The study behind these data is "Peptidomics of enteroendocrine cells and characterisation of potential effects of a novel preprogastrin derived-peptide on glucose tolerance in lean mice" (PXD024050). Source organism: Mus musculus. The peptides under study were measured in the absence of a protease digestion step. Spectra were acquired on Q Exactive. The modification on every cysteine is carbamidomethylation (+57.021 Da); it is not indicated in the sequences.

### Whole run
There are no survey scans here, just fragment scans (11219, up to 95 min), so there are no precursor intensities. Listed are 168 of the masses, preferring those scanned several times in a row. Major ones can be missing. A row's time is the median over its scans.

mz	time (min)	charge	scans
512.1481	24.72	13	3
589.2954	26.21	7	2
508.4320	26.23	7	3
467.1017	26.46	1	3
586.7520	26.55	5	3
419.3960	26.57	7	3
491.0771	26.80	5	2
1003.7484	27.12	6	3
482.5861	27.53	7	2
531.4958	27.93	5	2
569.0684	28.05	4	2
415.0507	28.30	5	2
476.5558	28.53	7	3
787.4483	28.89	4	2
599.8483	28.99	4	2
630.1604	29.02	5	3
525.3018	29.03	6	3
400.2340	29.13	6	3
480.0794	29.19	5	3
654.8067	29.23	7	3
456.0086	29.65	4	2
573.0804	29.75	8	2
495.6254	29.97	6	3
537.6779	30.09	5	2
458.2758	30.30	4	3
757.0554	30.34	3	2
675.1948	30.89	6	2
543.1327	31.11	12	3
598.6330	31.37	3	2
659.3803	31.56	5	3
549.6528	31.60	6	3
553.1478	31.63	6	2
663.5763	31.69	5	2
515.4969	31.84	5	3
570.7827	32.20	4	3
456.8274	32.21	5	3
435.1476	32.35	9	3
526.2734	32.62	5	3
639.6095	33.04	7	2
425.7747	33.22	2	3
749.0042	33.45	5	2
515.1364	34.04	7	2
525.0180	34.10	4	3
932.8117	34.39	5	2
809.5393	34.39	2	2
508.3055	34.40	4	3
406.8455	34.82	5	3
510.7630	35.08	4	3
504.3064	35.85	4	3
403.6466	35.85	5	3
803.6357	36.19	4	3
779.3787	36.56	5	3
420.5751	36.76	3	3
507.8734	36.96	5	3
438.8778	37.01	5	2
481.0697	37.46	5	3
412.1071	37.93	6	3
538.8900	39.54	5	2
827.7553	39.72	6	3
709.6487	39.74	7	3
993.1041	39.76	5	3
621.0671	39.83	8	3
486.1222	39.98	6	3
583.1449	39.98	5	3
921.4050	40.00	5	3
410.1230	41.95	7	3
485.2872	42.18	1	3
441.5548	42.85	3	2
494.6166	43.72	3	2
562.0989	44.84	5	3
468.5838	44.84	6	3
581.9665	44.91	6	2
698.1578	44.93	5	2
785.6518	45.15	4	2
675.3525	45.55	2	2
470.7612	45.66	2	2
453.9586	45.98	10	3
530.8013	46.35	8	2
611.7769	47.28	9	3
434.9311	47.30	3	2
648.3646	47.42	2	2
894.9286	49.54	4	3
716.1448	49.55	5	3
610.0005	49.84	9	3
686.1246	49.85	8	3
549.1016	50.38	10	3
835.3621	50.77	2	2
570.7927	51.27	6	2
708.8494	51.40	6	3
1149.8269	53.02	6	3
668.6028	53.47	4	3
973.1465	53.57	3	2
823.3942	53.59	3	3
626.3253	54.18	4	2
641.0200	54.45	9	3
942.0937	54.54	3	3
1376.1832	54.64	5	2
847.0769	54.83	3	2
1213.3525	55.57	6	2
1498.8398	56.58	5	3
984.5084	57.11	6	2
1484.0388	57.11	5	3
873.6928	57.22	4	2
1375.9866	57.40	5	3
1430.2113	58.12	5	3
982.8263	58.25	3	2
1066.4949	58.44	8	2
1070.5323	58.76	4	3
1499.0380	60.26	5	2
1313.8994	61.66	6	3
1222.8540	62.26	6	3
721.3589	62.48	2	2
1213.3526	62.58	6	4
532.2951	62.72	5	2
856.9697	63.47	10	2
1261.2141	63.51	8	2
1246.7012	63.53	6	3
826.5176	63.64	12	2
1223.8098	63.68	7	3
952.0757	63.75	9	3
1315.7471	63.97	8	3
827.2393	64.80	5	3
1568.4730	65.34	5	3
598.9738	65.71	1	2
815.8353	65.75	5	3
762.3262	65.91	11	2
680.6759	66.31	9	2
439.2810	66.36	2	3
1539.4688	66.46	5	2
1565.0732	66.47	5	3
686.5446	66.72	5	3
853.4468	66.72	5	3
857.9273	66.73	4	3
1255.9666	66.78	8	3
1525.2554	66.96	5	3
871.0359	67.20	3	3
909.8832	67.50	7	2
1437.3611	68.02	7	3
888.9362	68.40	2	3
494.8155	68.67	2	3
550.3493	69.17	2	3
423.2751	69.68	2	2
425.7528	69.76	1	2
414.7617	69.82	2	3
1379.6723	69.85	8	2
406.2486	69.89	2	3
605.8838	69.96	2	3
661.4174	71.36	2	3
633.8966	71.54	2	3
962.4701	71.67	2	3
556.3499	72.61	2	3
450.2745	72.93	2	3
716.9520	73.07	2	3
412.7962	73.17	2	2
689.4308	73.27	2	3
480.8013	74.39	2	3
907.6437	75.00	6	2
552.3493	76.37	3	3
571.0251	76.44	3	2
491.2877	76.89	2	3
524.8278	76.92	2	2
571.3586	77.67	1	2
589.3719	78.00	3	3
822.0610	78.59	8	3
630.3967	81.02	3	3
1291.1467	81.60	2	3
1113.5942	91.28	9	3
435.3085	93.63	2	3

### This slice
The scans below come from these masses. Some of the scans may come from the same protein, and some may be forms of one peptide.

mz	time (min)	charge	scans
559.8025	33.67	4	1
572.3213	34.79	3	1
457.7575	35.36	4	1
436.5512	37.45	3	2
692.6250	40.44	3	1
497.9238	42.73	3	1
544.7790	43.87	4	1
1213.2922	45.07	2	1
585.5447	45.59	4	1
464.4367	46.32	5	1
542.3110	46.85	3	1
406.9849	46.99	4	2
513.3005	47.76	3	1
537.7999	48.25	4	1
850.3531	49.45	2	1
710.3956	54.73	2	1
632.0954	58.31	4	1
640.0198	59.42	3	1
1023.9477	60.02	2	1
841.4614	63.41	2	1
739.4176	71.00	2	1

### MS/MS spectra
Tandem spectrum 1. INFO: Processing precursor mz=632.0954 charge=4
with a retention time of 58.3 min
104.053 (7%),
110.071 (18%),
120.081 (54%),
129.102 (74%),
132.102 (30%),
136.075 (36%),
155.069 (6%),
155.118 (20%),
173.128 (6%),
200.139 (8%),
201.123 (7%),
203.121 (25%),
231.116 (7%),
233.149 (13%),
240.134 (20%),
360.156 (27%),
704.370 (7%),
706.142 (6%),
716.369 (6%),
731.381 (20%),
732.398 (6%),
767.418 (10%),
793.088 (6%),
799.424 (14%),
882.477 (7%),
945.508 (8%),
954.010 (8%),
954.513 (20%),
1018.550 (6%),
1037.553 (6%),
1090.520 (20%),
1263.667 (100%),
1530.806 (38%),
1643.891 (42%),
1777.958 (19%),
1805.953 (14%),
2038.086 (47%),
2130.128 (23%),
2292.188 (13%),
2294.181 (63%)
What it could be:
* VMEKPSPLLVGREFVRQYYTL (confidence 90%)
Peak identities: 132.102 y1; 233.149 y2; 716.369 y11(2+); 1530.806 y12; 1643.891 y13; 2038.086 y17; 231.116 b2; 360.156 b3; 882.477 b8; 2130.128 b18; 203.121 a2; 104.053 imm(M); 120.081 imm(F); 136.075 imm(Y)

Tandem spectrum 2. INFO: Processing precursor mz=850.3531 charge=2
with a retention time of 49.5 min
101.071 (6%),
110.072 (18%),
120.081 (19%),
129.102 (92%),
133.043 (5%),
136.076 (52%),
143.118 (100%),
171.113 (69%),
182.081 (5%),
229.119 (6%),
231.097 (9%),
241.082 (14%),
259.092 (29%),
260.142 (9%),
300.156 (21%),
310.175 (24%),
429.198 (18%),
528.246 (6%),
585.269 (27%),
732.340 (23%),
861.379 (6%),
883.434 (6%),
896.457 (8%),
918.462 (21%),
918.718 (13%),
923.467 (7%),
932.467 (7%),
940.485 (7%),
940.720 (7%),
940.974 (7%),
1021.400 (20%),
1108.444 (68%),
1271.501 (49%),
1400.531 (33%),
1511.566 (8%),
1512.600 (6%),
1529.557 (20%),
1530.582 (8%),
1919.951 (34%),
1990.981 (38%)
What it could be:
* AVEEYSCEFGSMKY (confidence 99%)
Peak identities: 182.081 y1; 310.175 y2; 528.246 y4; 585.269 y5; 732.340 y6; 861.379 y7; 1021.400 y8; 1108.444 y9; 1271.501 y10; 1400.531 y11; 171.113 b2; 300.156 b3; 429.198 b4; 1511.566 y12-H2O; 143.118 a2; 229.119 internal VE; 231.097 internal EE-CO; 241.082 internal EE-H2O; 259.092 internal EE; 260.142 internal MK; 120.081 imm(F); 133.043 imm(C(cam)); 136.076 imm(Y)

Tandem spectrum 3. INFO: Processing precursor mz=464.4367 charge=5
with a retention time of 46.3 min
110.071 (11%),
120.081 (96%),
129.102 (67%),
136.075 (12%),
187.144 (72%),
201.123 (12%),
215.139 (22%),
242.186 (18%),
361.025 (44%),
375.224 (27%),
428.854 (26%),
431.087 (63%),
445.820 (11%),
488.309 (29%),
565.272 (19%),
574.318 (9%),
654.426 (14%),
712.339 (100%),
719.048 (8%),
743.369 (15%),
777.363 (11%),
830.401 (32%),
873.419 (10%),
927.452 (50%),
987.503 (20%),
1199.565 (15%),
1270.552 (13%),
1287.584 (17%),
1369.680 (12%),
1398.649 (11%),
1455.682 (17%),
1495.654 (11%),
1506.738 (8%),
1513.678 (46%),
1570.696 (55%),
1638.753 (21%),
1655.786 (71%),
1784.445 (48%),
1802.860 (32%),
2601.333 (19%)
What it could be:
* CRQCFRQYAKDIGFIKLD (confidence 90%)
Peak identities: 375.224 y3; 488.309 y4; 1270.552 b9; 1398.649 b10; 1513.678 b11; 1495.654 b11-H2O; 120.081 imm(F); 136.075 imm(Y)

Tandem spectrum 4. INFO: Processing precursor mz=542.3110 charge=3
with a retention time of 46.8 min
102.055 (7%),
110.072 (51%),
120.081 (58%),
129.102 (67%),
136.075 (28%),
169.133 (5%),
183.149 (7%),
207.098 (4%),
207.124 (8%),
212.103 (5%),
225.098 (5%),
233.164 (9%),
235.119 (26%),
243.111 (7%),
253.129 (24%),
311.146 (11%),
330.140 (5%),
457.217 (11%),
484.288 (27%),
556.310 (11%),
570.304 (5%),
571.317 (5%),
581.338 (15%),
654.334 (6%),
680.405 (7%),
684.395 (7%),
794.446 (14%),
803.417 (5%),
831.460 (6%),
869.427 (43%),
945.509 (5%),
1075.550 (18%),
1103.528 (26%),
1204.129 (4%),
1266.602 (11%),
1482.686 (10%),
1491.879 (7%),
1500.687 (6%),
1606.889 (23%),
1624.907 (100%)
What it could be:
* LRVDPVNFKLLSHS (confidence 99%)
Peak identities: 243.111 y2; 330.140 y3; 556.310 y5; 684.395 y6; 831.460 y7; 945.509 y8; 571.317 y10(2+); 484.288 b4; 581.338 b5; 680.405 b6; 794.446 b7; 225.098 y2-H2O; 1624.907 parent; 110.072 imm(H); 120.081 imm(F)

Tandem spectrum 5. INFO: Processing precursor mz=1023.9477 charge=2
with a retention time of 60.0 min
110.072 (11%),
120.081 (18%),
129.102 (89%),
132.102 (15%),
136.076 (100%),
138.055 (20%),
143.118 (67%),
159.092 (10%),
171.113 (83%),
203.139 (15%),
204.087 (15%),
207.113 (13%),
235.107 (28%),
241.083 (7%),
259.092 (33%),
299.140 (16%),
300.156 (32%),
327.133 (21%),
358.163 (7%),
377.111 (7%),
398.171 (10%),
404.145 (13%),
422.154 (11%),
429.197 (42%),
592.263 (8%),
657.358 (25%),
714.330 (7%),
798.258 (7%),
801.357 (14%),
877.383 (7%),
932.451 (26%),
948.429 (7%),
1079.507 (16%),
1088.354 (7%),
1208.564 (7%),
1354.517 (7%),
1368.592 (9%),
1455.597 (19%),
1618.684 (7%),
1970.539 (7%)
Compared with scan 2, the neutral mass is about 347.19 Da heavier. Recurring here: scan 2's b2, b3 and b4. Moved by the same mass: scan 2's y2 to 657.358 (y5 here), y5 to 932.451 (y8 here), y6 to 1079.507 (y9 here), y7 to 1208.564 (y10 here), y8 to 1368.592 (y11 here).
What it could be:
* AVEEYSCEFGSMKYYAL (confidence 99%)
Peak identities: 132.102 y1; 203.139 y2; 657.358 y5; 932.451 y8; 1079.507 y9; 1208.564 y10; 1368.592 y11; 1618.684 y13; 171.113 b2; 300.156 b3; 429.197 b4; 592.263 b5; 143.118 a2; 207.113 internal YA-CO; 235.107 internal YA; 241.083 internal EE-H2O; 259.092 internal EE; 299.140 internal YY-CO; 327.133 internal YY; 358.163 internal VEE; 377.111 internal SCE; 398.171 internal YYA; 404.145 internal EEY-H2O; 422.154 internal EEY; 120.081 imm(F); 136.076 imm(Y)

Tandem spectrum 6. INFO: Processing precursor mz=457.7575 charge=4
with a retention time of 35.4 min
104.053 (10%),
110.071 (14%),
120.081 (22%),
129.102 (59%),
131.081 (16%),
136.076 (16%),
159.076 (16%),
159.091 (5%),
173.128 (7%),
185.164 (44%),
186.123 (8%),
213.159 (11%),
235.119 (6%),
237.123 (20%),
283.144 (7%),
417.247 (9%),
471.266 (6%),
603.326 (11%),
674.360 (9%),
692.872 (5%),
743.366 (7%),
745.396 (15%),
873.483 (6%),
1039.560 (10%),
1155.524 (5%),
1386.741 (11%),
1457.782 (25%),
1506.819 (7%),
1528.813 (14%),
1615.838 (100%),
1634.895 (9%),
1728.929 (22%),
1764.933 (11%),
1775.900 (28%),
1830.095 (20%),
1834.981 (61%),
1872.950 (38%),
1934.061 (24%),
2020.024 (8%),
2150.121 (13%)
What it could be:
* VLSAADKGNVKAAWGKVGG (confidence 99%)
Peak identities: 417.247 y5; 603.326 y6; 674.360 y7; 745.396 y8; 873.483 y9; 1386.741 y14; 1457.782 y15; 1528.813 y16; 1615.838 y17; 1728.929 y18; 213.159 b2; 471.266 b14(3+); 185.164 a2; 159.091 imm(W)

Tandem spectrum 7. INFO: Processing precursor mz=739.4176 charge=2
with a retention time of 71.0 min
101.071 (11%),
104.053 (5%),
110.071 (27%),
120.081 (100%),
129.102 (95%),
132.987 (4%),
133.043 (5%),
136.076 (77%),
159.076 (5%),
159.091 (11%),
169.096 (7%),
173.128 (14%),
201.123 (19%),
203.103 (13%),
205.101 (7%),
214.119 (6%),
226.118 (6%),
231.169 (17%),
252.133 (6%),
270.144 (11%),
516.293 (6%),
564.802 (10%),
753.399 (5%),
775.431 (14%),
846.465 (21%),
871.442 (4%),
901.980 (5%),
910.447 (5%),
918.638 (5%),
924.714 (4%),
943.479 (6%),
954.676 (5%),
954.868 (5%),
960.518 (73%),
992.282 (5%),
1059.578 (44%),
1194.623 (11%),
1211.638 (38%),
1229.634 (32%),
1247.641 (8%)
What it could be:
* ASLDKFLANVSTVL (confidence 90%)
Peak identities: 231.169 y2; 159.076 b2; 775.431 b7; 846.465 b8; 960.518 b9; 1059.578 b10; 1247.641 b12; 943.479 b9-NH3; 564.802 b11-H2O(2+); 1229.634 b12-H2O; 173.128 internal SL-CO; 201.123 internal SL; 214.119 internal NV; 120.081 imm(F)

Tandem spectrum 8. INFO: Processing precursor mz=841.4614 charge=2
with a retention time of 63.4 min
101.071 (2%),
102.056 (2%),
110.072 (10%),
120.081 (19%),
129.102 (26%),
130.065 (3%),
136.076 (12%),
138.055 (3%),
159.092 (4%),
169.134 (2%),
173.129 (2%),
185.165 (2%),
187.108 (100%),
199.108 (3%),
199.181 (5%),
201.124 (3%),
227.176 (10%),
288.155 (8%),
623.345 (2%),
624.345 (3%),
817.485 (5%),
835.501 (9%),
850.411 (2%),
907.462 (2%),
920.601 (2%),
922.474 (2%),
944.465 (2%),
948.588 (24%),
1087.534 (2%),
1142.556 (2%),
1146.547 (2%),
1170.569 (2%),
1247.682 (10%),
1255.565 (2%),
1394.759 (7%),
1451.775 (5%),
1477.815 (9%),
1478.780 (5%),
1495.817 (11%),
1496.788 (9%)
What it could be:
* LLVTLASHLPSDFTPA (confidence 90%)
Peak identities: 187.108 y2; 288.155 y3; 1142.556 y11; 227.176 b2; 835.501 b8; 948.588 b9; 1247.682 b12; 624.345 b12(2+); 1394.759 b13; 1495.817 b14; 817.485 b8-H2O; 1477.815 b14-H2O; 199.181 a2; 173.129 internal VT-CO; 199.108 internal TP; 201.124 internal VT; 110.072 imm(H); 120.081 imm(F)

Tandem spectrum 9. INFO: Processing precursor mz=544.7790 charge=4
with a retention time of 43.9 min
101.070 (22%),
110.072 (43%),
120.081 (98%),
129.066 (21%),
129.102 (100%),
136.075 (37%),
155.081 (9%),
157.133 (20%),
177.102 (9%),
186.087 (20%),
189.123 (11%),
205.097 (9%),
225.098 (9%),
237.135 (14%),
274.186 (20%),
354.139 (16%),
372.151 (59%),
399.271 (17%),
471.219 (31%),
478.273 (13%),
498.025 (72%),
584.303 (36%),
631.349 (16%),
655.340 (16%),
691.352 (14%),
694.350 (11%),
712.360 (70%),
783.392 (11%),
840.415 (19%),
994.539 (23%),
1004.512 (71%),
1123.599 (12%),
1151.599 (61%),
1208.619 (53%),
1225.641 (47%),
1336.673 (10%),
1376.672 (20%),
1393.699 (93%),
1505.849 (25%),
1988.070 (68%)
What it could be:
* AKNFGPKGFGFGQGAGALVHSE (confidence 98%)
Peak identities: 372.151 y3; 471.219 y4; 584.303 y5; 655.340 y6; 712.360 y7; 783.392 y8; 840.415 y9; 1151.599 b11; 1208.619 b12; 1336.673 b13; 1393.699 b14; 354.139 y3-H2O; 694.350 y7-H2O; 1123.599 a11; 129.066 internal GA; 155.081 internal GP; 177.102 internal FG-CO; 186.087 internal GQ; 205.097 internal FG; 225.098 internal HS; 237.135 internal VH; 101.070 imm(Q); 110.072 imm(H); 120.081 imm(F)

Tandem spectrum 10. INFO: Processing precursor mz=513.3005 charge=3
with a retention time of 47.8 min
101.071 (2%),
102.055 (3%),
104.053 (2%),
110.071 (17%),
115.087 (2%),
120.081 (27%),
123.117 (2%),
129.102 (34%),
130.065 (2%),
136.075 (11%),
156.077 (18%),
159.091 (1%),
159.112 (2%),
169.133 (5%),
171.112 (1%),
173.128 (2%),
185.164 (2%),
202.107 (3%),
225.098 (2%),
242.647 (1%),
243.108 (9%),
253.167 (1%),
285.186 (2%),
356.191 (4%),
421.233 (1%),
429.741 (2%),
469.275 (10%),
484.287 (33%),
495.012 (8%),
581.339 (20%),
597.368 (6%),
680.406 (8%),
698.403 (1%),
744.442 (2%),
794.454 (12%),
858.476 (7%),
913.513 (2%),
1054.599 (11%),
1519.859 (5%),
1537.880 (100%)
Compared with scan 4, the neutral mass is about 87.03 Da lighter. The peaks in common include that scan's b4, b5, b6 and b7. Shifted by that mass: scan 4's y2 to 156.077 (y1 here), y3 to 243.108 (y2 here), y5 to 469.275 (y4 here), y6 to 597.368 (y5 here), y7 to 744.442 (y6 here).
What it could be:
* LRVDPVNFKLLSH (confidence 99%)
Peak identities: 156.077 y1; 243.108 y2; 356.191 y3; 469.275 y4; 597.368 y5; 744.442 y6; 858.476 y7; 429.741 y7(2+); 1054.599 y9; 484.287 b4; 242.647 b4(2+); 581.339 b5; 680.406 b6; 794.454 b7; 225.098 y2-H2O; 421.233 y7-NH3(2+); 253.167 b2-NH3; 1537.880 parent; 110.071 imm(H); 120.081 imm(F)

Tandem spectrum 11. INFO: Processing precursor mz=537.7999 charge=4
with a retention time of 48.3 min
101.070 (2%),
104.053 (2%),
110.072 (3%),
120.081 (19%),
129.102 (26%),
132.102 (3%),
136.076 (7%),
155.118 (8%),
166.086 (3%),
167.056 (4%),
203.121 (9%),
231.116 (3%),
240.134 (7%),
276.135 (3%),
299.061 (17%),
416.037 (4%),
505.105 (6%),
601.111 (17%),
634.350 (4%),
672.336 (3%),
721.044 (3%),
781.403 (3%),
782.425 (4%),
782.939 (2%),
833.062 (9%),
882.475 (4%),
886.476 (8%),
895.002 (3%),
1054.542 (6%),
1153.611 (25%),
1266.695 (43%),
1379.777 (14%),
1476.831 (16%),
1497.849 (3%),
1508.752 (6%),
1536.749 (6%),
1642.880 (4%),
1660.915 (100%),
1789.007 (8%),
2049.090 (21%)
Relative to scan 1, this peptide measures about 377.18 Da lighter. Recurring here: scan 1's b2 and b8. Shifted by that mass: scan 1's y12 to 1153.611 (y9 here), y13 to 1266.695 (y10 here), y17 to 1660.915 (y14 here).
What it could be:
* VMEKPSPLLVGREFVRQY (confidence 90%)
Peak identities: 1054.542 y8; 1153.611 y9; 1266.695 y10; 1379.777 y11; 1476.831 y12; 1660.915 y14; 1789.007 y15; 895.002 y15(2+); 2049.090 y17; 231.116 b2; 672.336 b6; 882.475 b8; 203.121 a2; 101.070 imm(Q); 104.053 imm(M); 120.081 imm(F); 136.076 imm(Y)

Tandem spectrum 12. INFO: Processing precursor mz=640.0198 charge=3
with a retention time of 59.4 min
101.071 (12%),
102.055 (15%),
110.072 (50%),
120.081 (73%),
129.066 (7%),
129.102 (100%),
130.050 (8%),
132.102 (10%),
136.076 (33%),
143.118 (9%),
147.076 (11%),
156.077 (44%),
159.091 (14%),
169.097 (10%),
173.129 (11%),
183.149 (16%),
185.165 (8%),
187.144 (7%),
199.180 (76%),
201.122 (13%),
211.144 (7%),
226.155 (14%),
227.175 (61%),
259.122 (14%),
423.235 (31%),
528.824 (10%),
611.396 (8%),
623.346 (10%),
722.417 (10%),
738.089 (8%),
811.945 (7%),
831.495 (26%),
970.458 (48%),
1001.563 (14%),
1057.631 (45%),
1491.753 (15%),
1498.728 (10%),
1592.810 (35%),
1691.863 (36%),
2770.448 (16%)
What it could be:
* LLVTLASHLPSDFTPAVH (confidence 90%)
Peak identities: 156.077 y1; 423.235 y4; 970.458 y9; 1491.753 y14; 1592.810 y15; 1691.863 y16; 227.175 b2; 199.180 a2; 169.097 internal PA; 173.129 internal VT-CO; 183.149 internal LP-CO; 201.122 internal VT; 211.144 internal LP; 110.072 imm(H); 120.081 imm(F)

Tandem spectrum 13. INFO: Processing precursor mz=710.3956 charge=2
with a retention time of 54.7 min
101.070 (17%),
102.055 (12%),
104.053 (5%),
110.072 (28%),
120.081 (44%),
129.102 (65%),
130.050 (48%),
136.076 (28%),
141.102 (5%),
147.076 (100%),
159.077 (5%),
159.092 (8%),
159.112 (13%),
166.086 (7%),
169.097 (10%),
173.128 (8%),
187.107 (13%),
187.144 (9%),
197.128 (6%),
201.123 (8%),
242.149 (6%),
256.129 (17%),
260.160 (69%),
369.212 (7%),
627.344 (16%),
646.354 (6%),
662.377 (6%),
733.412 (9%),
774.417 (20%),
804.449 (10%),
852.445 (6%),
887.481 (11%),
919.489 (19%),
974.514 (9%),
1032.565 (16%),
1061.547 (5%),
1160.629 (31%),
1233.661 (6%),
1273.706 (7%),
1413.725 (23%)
What it could be:
* VSSIFKAADLQIQ (confidence 99%)
Peak identities: 147.076 y1; 260.160 y2; 1233.661 y11; 187.107 b2; 662.377 b6; 733.412 b7; 804.449 b8; 919.489 b9; 1032.565 b10; 1160.629 b11; 1273.706 b12; 130.050 y1-NH3; 242.149 y2-H2O; 169.097 b2-H2O; 256.129 b3-H2O; 369.212 b4-H2O; 159.112 a2; 173.128 internal SI-CO; 201.123 internal SI; 101.070 imm(Q); 120.081 imm(F)

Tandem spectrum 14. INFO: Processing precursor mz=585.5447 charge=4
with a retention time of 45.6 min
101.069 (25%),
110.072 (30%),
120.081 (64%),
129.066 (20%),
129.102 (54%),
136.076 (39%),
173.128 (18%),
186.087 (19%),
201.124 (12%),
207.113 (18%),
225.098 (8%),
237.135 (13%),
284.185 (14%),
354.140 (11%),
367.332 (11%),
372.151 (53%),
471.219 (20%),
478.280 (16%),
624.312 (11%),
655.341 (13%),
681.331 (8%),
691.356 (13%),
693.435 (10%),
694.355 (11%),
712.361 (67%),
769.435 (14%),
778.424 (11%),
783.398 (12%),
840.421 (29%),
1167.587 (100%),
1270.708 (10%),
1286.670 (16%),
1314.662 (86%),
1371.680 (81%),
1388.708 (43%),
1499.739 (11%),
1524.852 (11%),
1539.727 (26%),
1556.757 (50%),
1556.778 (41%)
Against scan 9, the neutral mass is about 163.06 Da heavier. Shared peaks include scan 9's y3, y4, y6, y7, y8 and y9. Moved by the same mass: scan 9's b11 to 1314.662 (b12 here), b12 to 1371.680 (b13 here), b13 to 1499.739 (b14 here), b14 to 1556.757 (b15 here).
What it could be:
* YAKNFGPKGFGFGQGAGALVHSE (confidence 99%)
Peak identities: 372.151 y3; 471.219 y4; 655.341 y6; 712.361 y7; 783.398 y8; 840.421 y9; 624.312 b5; 681.331 b6; 1167.587 b11; 1314.662 b12; 1371.680 b13; 1499.739 b14; 1556.757 b15; 354.140 y3-H2O; 694.355 y7-H2O; 1539.727 b15-NH3; 207.113 a2; 1286.670 a12; 129.066 internal GA; 186.087 internal GQ; 225.098 internal HS; 237.135 internal VH; 101.069 imm(Q); 110.072 imm(H); 120.081 imm(F); 136.076 imm(Y)

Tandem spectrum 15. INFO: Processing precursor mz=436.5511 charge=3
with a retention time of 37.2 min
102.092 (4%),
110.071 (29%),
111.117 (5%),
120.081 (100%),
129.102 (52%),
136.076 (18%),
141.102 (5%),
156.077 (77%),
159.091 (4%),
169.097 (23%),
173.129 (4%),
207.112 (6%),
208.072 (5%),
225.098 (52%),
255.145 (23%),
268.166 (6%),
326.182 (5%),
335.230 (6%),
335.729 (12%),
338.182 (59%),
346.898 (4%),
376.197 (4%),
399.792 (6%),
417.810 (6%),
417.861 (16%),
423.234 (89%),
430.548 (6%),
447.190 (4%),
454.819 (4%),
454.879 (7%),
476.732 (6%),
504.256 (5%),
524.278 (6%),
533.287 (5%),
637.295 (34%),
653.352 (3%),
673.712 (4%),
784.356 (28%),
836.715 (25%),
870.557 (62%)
What it could be:
* SHLPSDFTPAVH (confidence 99%)
Peak identities: 156.077 y1; 255.145 y2; 326.182 y3; 423.234 y4; 524.278 y5; 225.098 b2; 338.182 b3; 637.295 b6; 784.356 b7; 476.732 y9-H2O(2+); 504.256 b5-H2O; 430.548 parent-H2O(3+); 141.102 internal PA-CO; 169.097 internal PA; 268.166 internal PAV; 447.190 internal PSDF; 110.071 imm(H); 120.081 imm(F)

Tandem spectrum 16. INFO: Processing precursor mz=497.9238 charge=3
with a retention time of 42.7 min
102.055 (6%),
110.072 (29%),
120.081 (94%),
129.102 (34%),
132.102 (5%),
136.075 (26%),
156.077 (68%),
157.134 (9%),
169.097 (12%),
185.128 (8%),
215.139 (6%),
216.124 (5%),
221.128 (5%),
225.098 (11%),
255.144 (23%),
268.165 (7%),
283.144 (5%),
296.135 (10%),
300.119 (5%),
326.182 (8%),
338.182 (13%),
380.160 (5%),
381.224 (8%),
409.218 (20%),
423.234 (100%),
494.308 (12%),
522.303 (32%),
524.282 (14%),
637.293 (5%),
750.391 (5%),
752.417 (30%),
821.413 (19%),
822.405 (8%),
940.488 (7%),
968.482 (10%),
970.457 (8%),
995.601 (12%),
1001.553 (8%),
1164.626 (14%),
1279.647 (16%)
Against scan 15, the neutral mass is about 184.12 Da heavier. Recurring here: scan 15's y1, y2, y3, y4 and y5. Shifted by that mass: scan 15's b2 to 409.218 (b4 here), b3 to 522.303 (b5 here), b6 to 821.413 (b8 here), b7 to 968.482 (b9 here).
What it could be:
* LASHLPSDFTPAVH (confidence 99%)
Peak identities: 156.077 y1; 255.144 y2; 326.182 y3; 423.234 y4; 524.282 y5; 970.457 y9; 185.128 b2; 409.218 b4; 522.303 b5; 821.413 b8; 968.482 b9; 157.134 a2; 381.224 a4; 494.308 a5; 940.488 a9; 169.097 internal PA; 225.098 internal SH; 268.165 internal PAV; 296.135 internal ASH; 300.119 internal PSD; 338.182 internal SHL; 110.072 imm(H); 120.081 imm(F)

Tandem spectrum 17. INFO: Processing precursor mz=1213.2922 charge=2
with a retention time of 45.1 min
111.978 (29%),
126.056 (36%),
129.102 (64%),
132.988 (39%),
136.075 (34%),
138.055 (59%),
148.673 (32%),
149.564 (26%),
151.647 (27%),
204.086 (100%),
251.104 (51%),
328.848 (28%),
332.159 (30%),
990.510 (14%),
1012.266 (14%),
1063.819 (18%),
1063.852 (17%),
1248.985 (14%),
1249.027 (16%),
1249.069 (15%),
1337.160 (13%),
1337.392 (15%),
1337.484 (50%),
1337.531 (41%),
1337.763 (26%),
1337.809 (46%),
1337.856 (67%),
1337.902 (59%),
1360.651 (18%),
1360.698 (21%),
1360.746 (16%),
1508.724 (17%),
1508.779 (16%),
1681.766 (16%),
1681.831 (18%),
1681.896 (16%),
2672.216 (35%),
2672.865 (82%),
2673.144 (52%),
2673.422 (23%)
What it could be: none found

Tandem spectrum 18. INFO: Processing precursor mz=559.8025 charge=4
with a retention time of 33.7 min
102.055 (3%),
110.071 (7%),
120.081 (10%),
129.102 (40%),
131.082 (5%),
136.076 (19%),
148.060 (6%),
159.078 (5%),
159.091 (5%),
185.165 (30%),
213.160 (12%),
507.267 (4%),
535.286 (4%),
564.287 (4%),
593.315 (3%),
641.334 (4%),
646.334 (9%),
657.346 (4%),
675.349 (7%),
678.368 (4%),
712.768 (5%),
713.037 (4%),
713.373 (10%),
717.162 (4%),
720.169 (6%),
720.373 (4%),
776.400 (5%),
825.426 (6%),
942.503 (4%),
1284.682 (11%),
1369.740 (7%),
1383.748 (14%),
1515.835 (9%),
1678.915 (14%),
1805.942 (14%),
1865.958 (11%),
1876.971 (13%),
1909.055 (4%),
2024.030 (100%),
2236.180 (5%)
Against scan 6, the neutral mass is about 408.18 Da heavier. The peaks in common include scan 6's b2. Shifted by that mass: that scan's y5 to 825.426 (y9 here), y15 to 1865.958 (y19 here), y17 to 2024.030 (y21 here).
What it could be:
* VLSAADKGNVKAAWGKVGGHAAE (confidence 90%)
Peak identities: 148.060 y1; 825.426 y9; 641.334 y13(2+); 776.400 y16(2+); 1865.958 y19; 646.334 y20(3+); 2024.030 y21; 675.349 y21(3+); 713.037 y22(3+); 213.160 b2; 1678.915 b17-NH3; 185.165 a2; 2236.180 parent; 131.082 internal SA-CO; 159.078 internal SA; 102.055 imm(E); 110.071 imm(H); 159.091 imm(W); 713.373 y22(3+) 13C

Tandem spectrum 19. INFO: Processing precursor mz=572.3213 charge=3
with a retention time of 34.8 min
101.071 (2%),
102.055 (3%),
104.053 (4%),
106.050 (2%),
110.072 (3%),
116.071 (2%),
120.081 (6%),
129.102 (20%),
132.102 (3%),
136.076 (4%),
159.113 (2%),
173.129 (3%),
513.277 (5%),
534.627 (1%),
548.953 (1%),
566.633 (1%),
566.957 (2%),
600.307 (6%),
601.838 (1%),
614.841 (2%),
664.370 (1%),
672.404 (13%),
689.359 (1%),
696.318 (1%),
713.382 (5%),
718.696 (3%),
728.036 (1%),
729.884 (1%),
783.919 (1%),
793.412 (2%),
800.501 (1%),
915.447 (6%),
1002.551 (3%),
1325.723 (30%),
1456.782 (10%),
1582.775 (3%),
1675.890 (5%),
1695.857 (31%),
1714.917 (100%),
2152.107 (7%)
What it could be:
* RIQDSLSDKPRVSTL (confidence 90%)
Peak identities: 132.102 y1; 672.404 y6; 800.501 y7; 1002.551 y9; 601.838 y11(2+); 513.277 b4; 600.307 b5; 713.382 b6; 915.447 b8; 783.919 b14-NH3(2+); 566.633 parent-NH3(3+); 101.071 imm(Q)

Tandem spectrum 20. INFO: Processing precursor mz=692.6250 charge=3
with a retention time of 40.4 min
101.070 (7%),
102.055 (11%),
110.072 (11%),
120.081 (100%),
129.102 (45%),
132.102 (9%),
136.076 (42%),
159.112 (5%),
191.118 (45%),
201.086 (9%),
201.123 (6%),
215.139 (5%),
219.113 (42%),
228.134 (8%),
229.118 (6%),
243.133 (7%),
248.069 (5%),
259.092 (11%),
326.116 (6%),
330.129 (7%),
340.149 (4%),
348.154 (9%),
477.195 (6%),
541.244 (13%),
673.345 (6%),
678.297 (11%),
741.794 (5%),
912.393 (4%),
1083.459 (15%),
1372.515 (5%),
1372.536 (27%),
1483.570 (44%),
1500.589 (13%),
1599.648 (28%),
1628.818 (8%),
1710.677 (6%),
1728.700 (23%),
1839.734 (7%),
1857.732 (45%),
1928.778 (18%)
What it could be:
* FAEEVQCEGNSFHKSCF (confidence 99%)
Peak identities: 326.116 y2; 541.244 y4; 678.297 y5; 912.393 y7; 1083.459 y9; 1372.536 y11; 1500.589 y12; 1599.648 y13; 1728.700 y14; 1857.732 y15; 1928.778 y16; 219.113 b2; 348.154 b3; 477.195 b4; 1483.570 y12-NH3; 741.794 y12-H2O(2+); 1710.677 y14-H2O; 1839.734 y15-H2O; 191.118 a2; 201.086 internal AE; 201.123 internal EV-CO; 228.134 internal VQ; 229.118 internal EV; 248.069 internal SC; 259.092 internal EE; 330.129 internal AEE; 101.070 imm(Q); 102.055 imm(E); 110.072 imm(H); 120.081 imm(F)

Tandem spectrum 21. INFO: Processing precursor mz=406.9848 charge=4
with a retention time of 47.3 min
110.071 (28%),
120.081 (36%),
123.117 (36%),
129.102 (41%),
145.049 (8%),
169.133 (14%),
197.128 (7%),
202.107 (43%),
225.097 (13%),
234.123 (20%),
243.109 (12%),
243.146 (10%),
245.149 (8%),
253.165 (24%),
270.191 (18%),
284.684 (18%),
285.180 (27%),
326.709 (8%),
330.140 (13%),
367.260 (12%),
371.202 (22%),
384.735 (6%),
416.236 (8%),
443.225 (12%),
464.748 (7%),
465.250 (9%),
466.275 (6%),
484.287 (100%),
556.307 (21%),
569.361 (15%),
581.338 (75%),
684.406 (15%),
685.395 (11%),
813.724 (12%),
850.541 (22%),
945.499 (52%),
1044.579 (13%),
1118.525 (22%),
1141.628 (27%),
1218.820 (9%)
Same neutral mass as scan 4, in a different charge state and at about the same time. Shared peaks include that scan's b4, b5, y2, y3, y5, y6 and y8.
What it could be:
* LRVDPVNFKLLSHS (confidence 99%)
Peak identities: 243.109 y2; 330.140 y3; 443.225 y4; 556.307 y5; 684.406 y6; 416.236 y7(2+); 945.499 y8; 1044.579 y9; 1141.628 y10; 270.191 b2; 484.287 b4; 581.338 b5; 225.097 y2-H2O; 464.748 y8-NH3(2+); 253.165 b2-NH3; 466.275 b4-H2O; 169.133 internal PV-CO; 197.128 internal PV; 371.202 internal RVD; 110.071 imm(H); 120.081 imm(F)

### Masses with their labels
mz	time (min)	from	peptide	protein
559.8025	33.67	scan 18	VLSAADKGNVKAAWGKVGGHAAE	HBA of Bos taurus (or a close relative), a contaminant
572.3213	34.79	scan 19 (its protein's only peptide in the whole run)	RIQDSLSDKPRVSTL	Pon3 (rests on one peptide)
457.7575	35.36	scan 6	VLSAADKGNVKAAWGKVGG	HBA of Bos taurus (or a close relative), a contaminant
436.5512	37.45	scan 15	SHLPSDFTPAVH	HBA of Bos taurus (or a close relative), a contaminant
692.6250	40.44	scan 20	FAEEVQCEGNSFHKSCF	Csrp1
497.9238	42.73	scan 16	LASHLPSDFTPAVH	HBA of Bos taurus (or a close relative), a contaminant
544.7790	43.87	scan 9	AKNFGPKGFGFGQGAGALVHSE	Csrp1
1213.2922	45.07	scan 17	unknown	-
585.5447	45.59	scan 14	YAKNFGPKGFGFGQGAGALVHSE	Csrp1
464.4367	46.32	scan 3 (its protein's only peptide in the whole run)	CRQCFRQYAKDIGFIKLD	Rps29 (rests on one peptide)
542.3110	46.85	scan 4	LRVDPVNFKLLSHS	HBA of Bos taurus (or a close relative), a contaminant
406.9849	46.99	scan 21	LRVDPVNFKLLSHS	HBA of Bos taurus (or a close relative), a contaminant
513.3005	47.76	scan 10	LRVDPVNFKLLSH	HBA of Bos taurus (or a close relative), a contaminant
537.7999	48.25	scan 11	VMEKPSPLLVGREFVRQY	G3bp1 (or a close relative)
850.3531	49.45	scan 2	AVEEYSCEFGSMKY	Slc25a3
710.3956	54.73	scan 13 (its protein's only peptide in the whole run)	VSSIFKAADLQIQ	Bcat2 (rests on one peptide)
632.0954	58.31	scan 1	VMEKPSPLLVGREFVRQYYTL	G3bp1 (or a close relative)
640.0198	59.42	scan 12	LLVTLASHLPSDFTPAVH	HBA of Bos taurus (or a close relative), a contaminant
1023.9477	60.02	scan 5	AVEEYSCEFGSMKYYAL	Slc25a3
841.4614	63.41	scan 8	LLVTLASHLPSDFTPA	HBA of Bos taurus (or a close relative), a contaminant
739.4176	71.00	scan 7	ASLDKFLANVSTVL	HBA of Bos taurus (or a close relative), a contaminant

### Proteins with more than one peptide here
- Scans 1 and 11: 2 peptides of Ras GTPase-activating protein-binding protein 1 (G3bp1, P97855). These scans cover residues 2-22 of its 465 residues. Each could also come from a close relative.
- Scans 2 and 5: 2 peptides of Solute carrier family 25 member 3 (Slc25a3, Q8VEM8). These scans cover residues 46-62 of its 357 residues.
- Scans 4, 6, 7, 8, 10, 12, 15, 16, 18 and 21: 9 peptides of Hemoglobin subunit alpha (HBA, P01966, Bos taurus), a common contaminant. These scans cover residues 2-24 and 92-137 of its 142 residues. 1 of the peptides could also come from a close relative.
- Scans 9, 14 and 20: 3 peptides of Cysteine and glycine-rich protein 1 (Csrp1, P97315). These scans cover residues 19-35 and 171-193 of its 193 residues.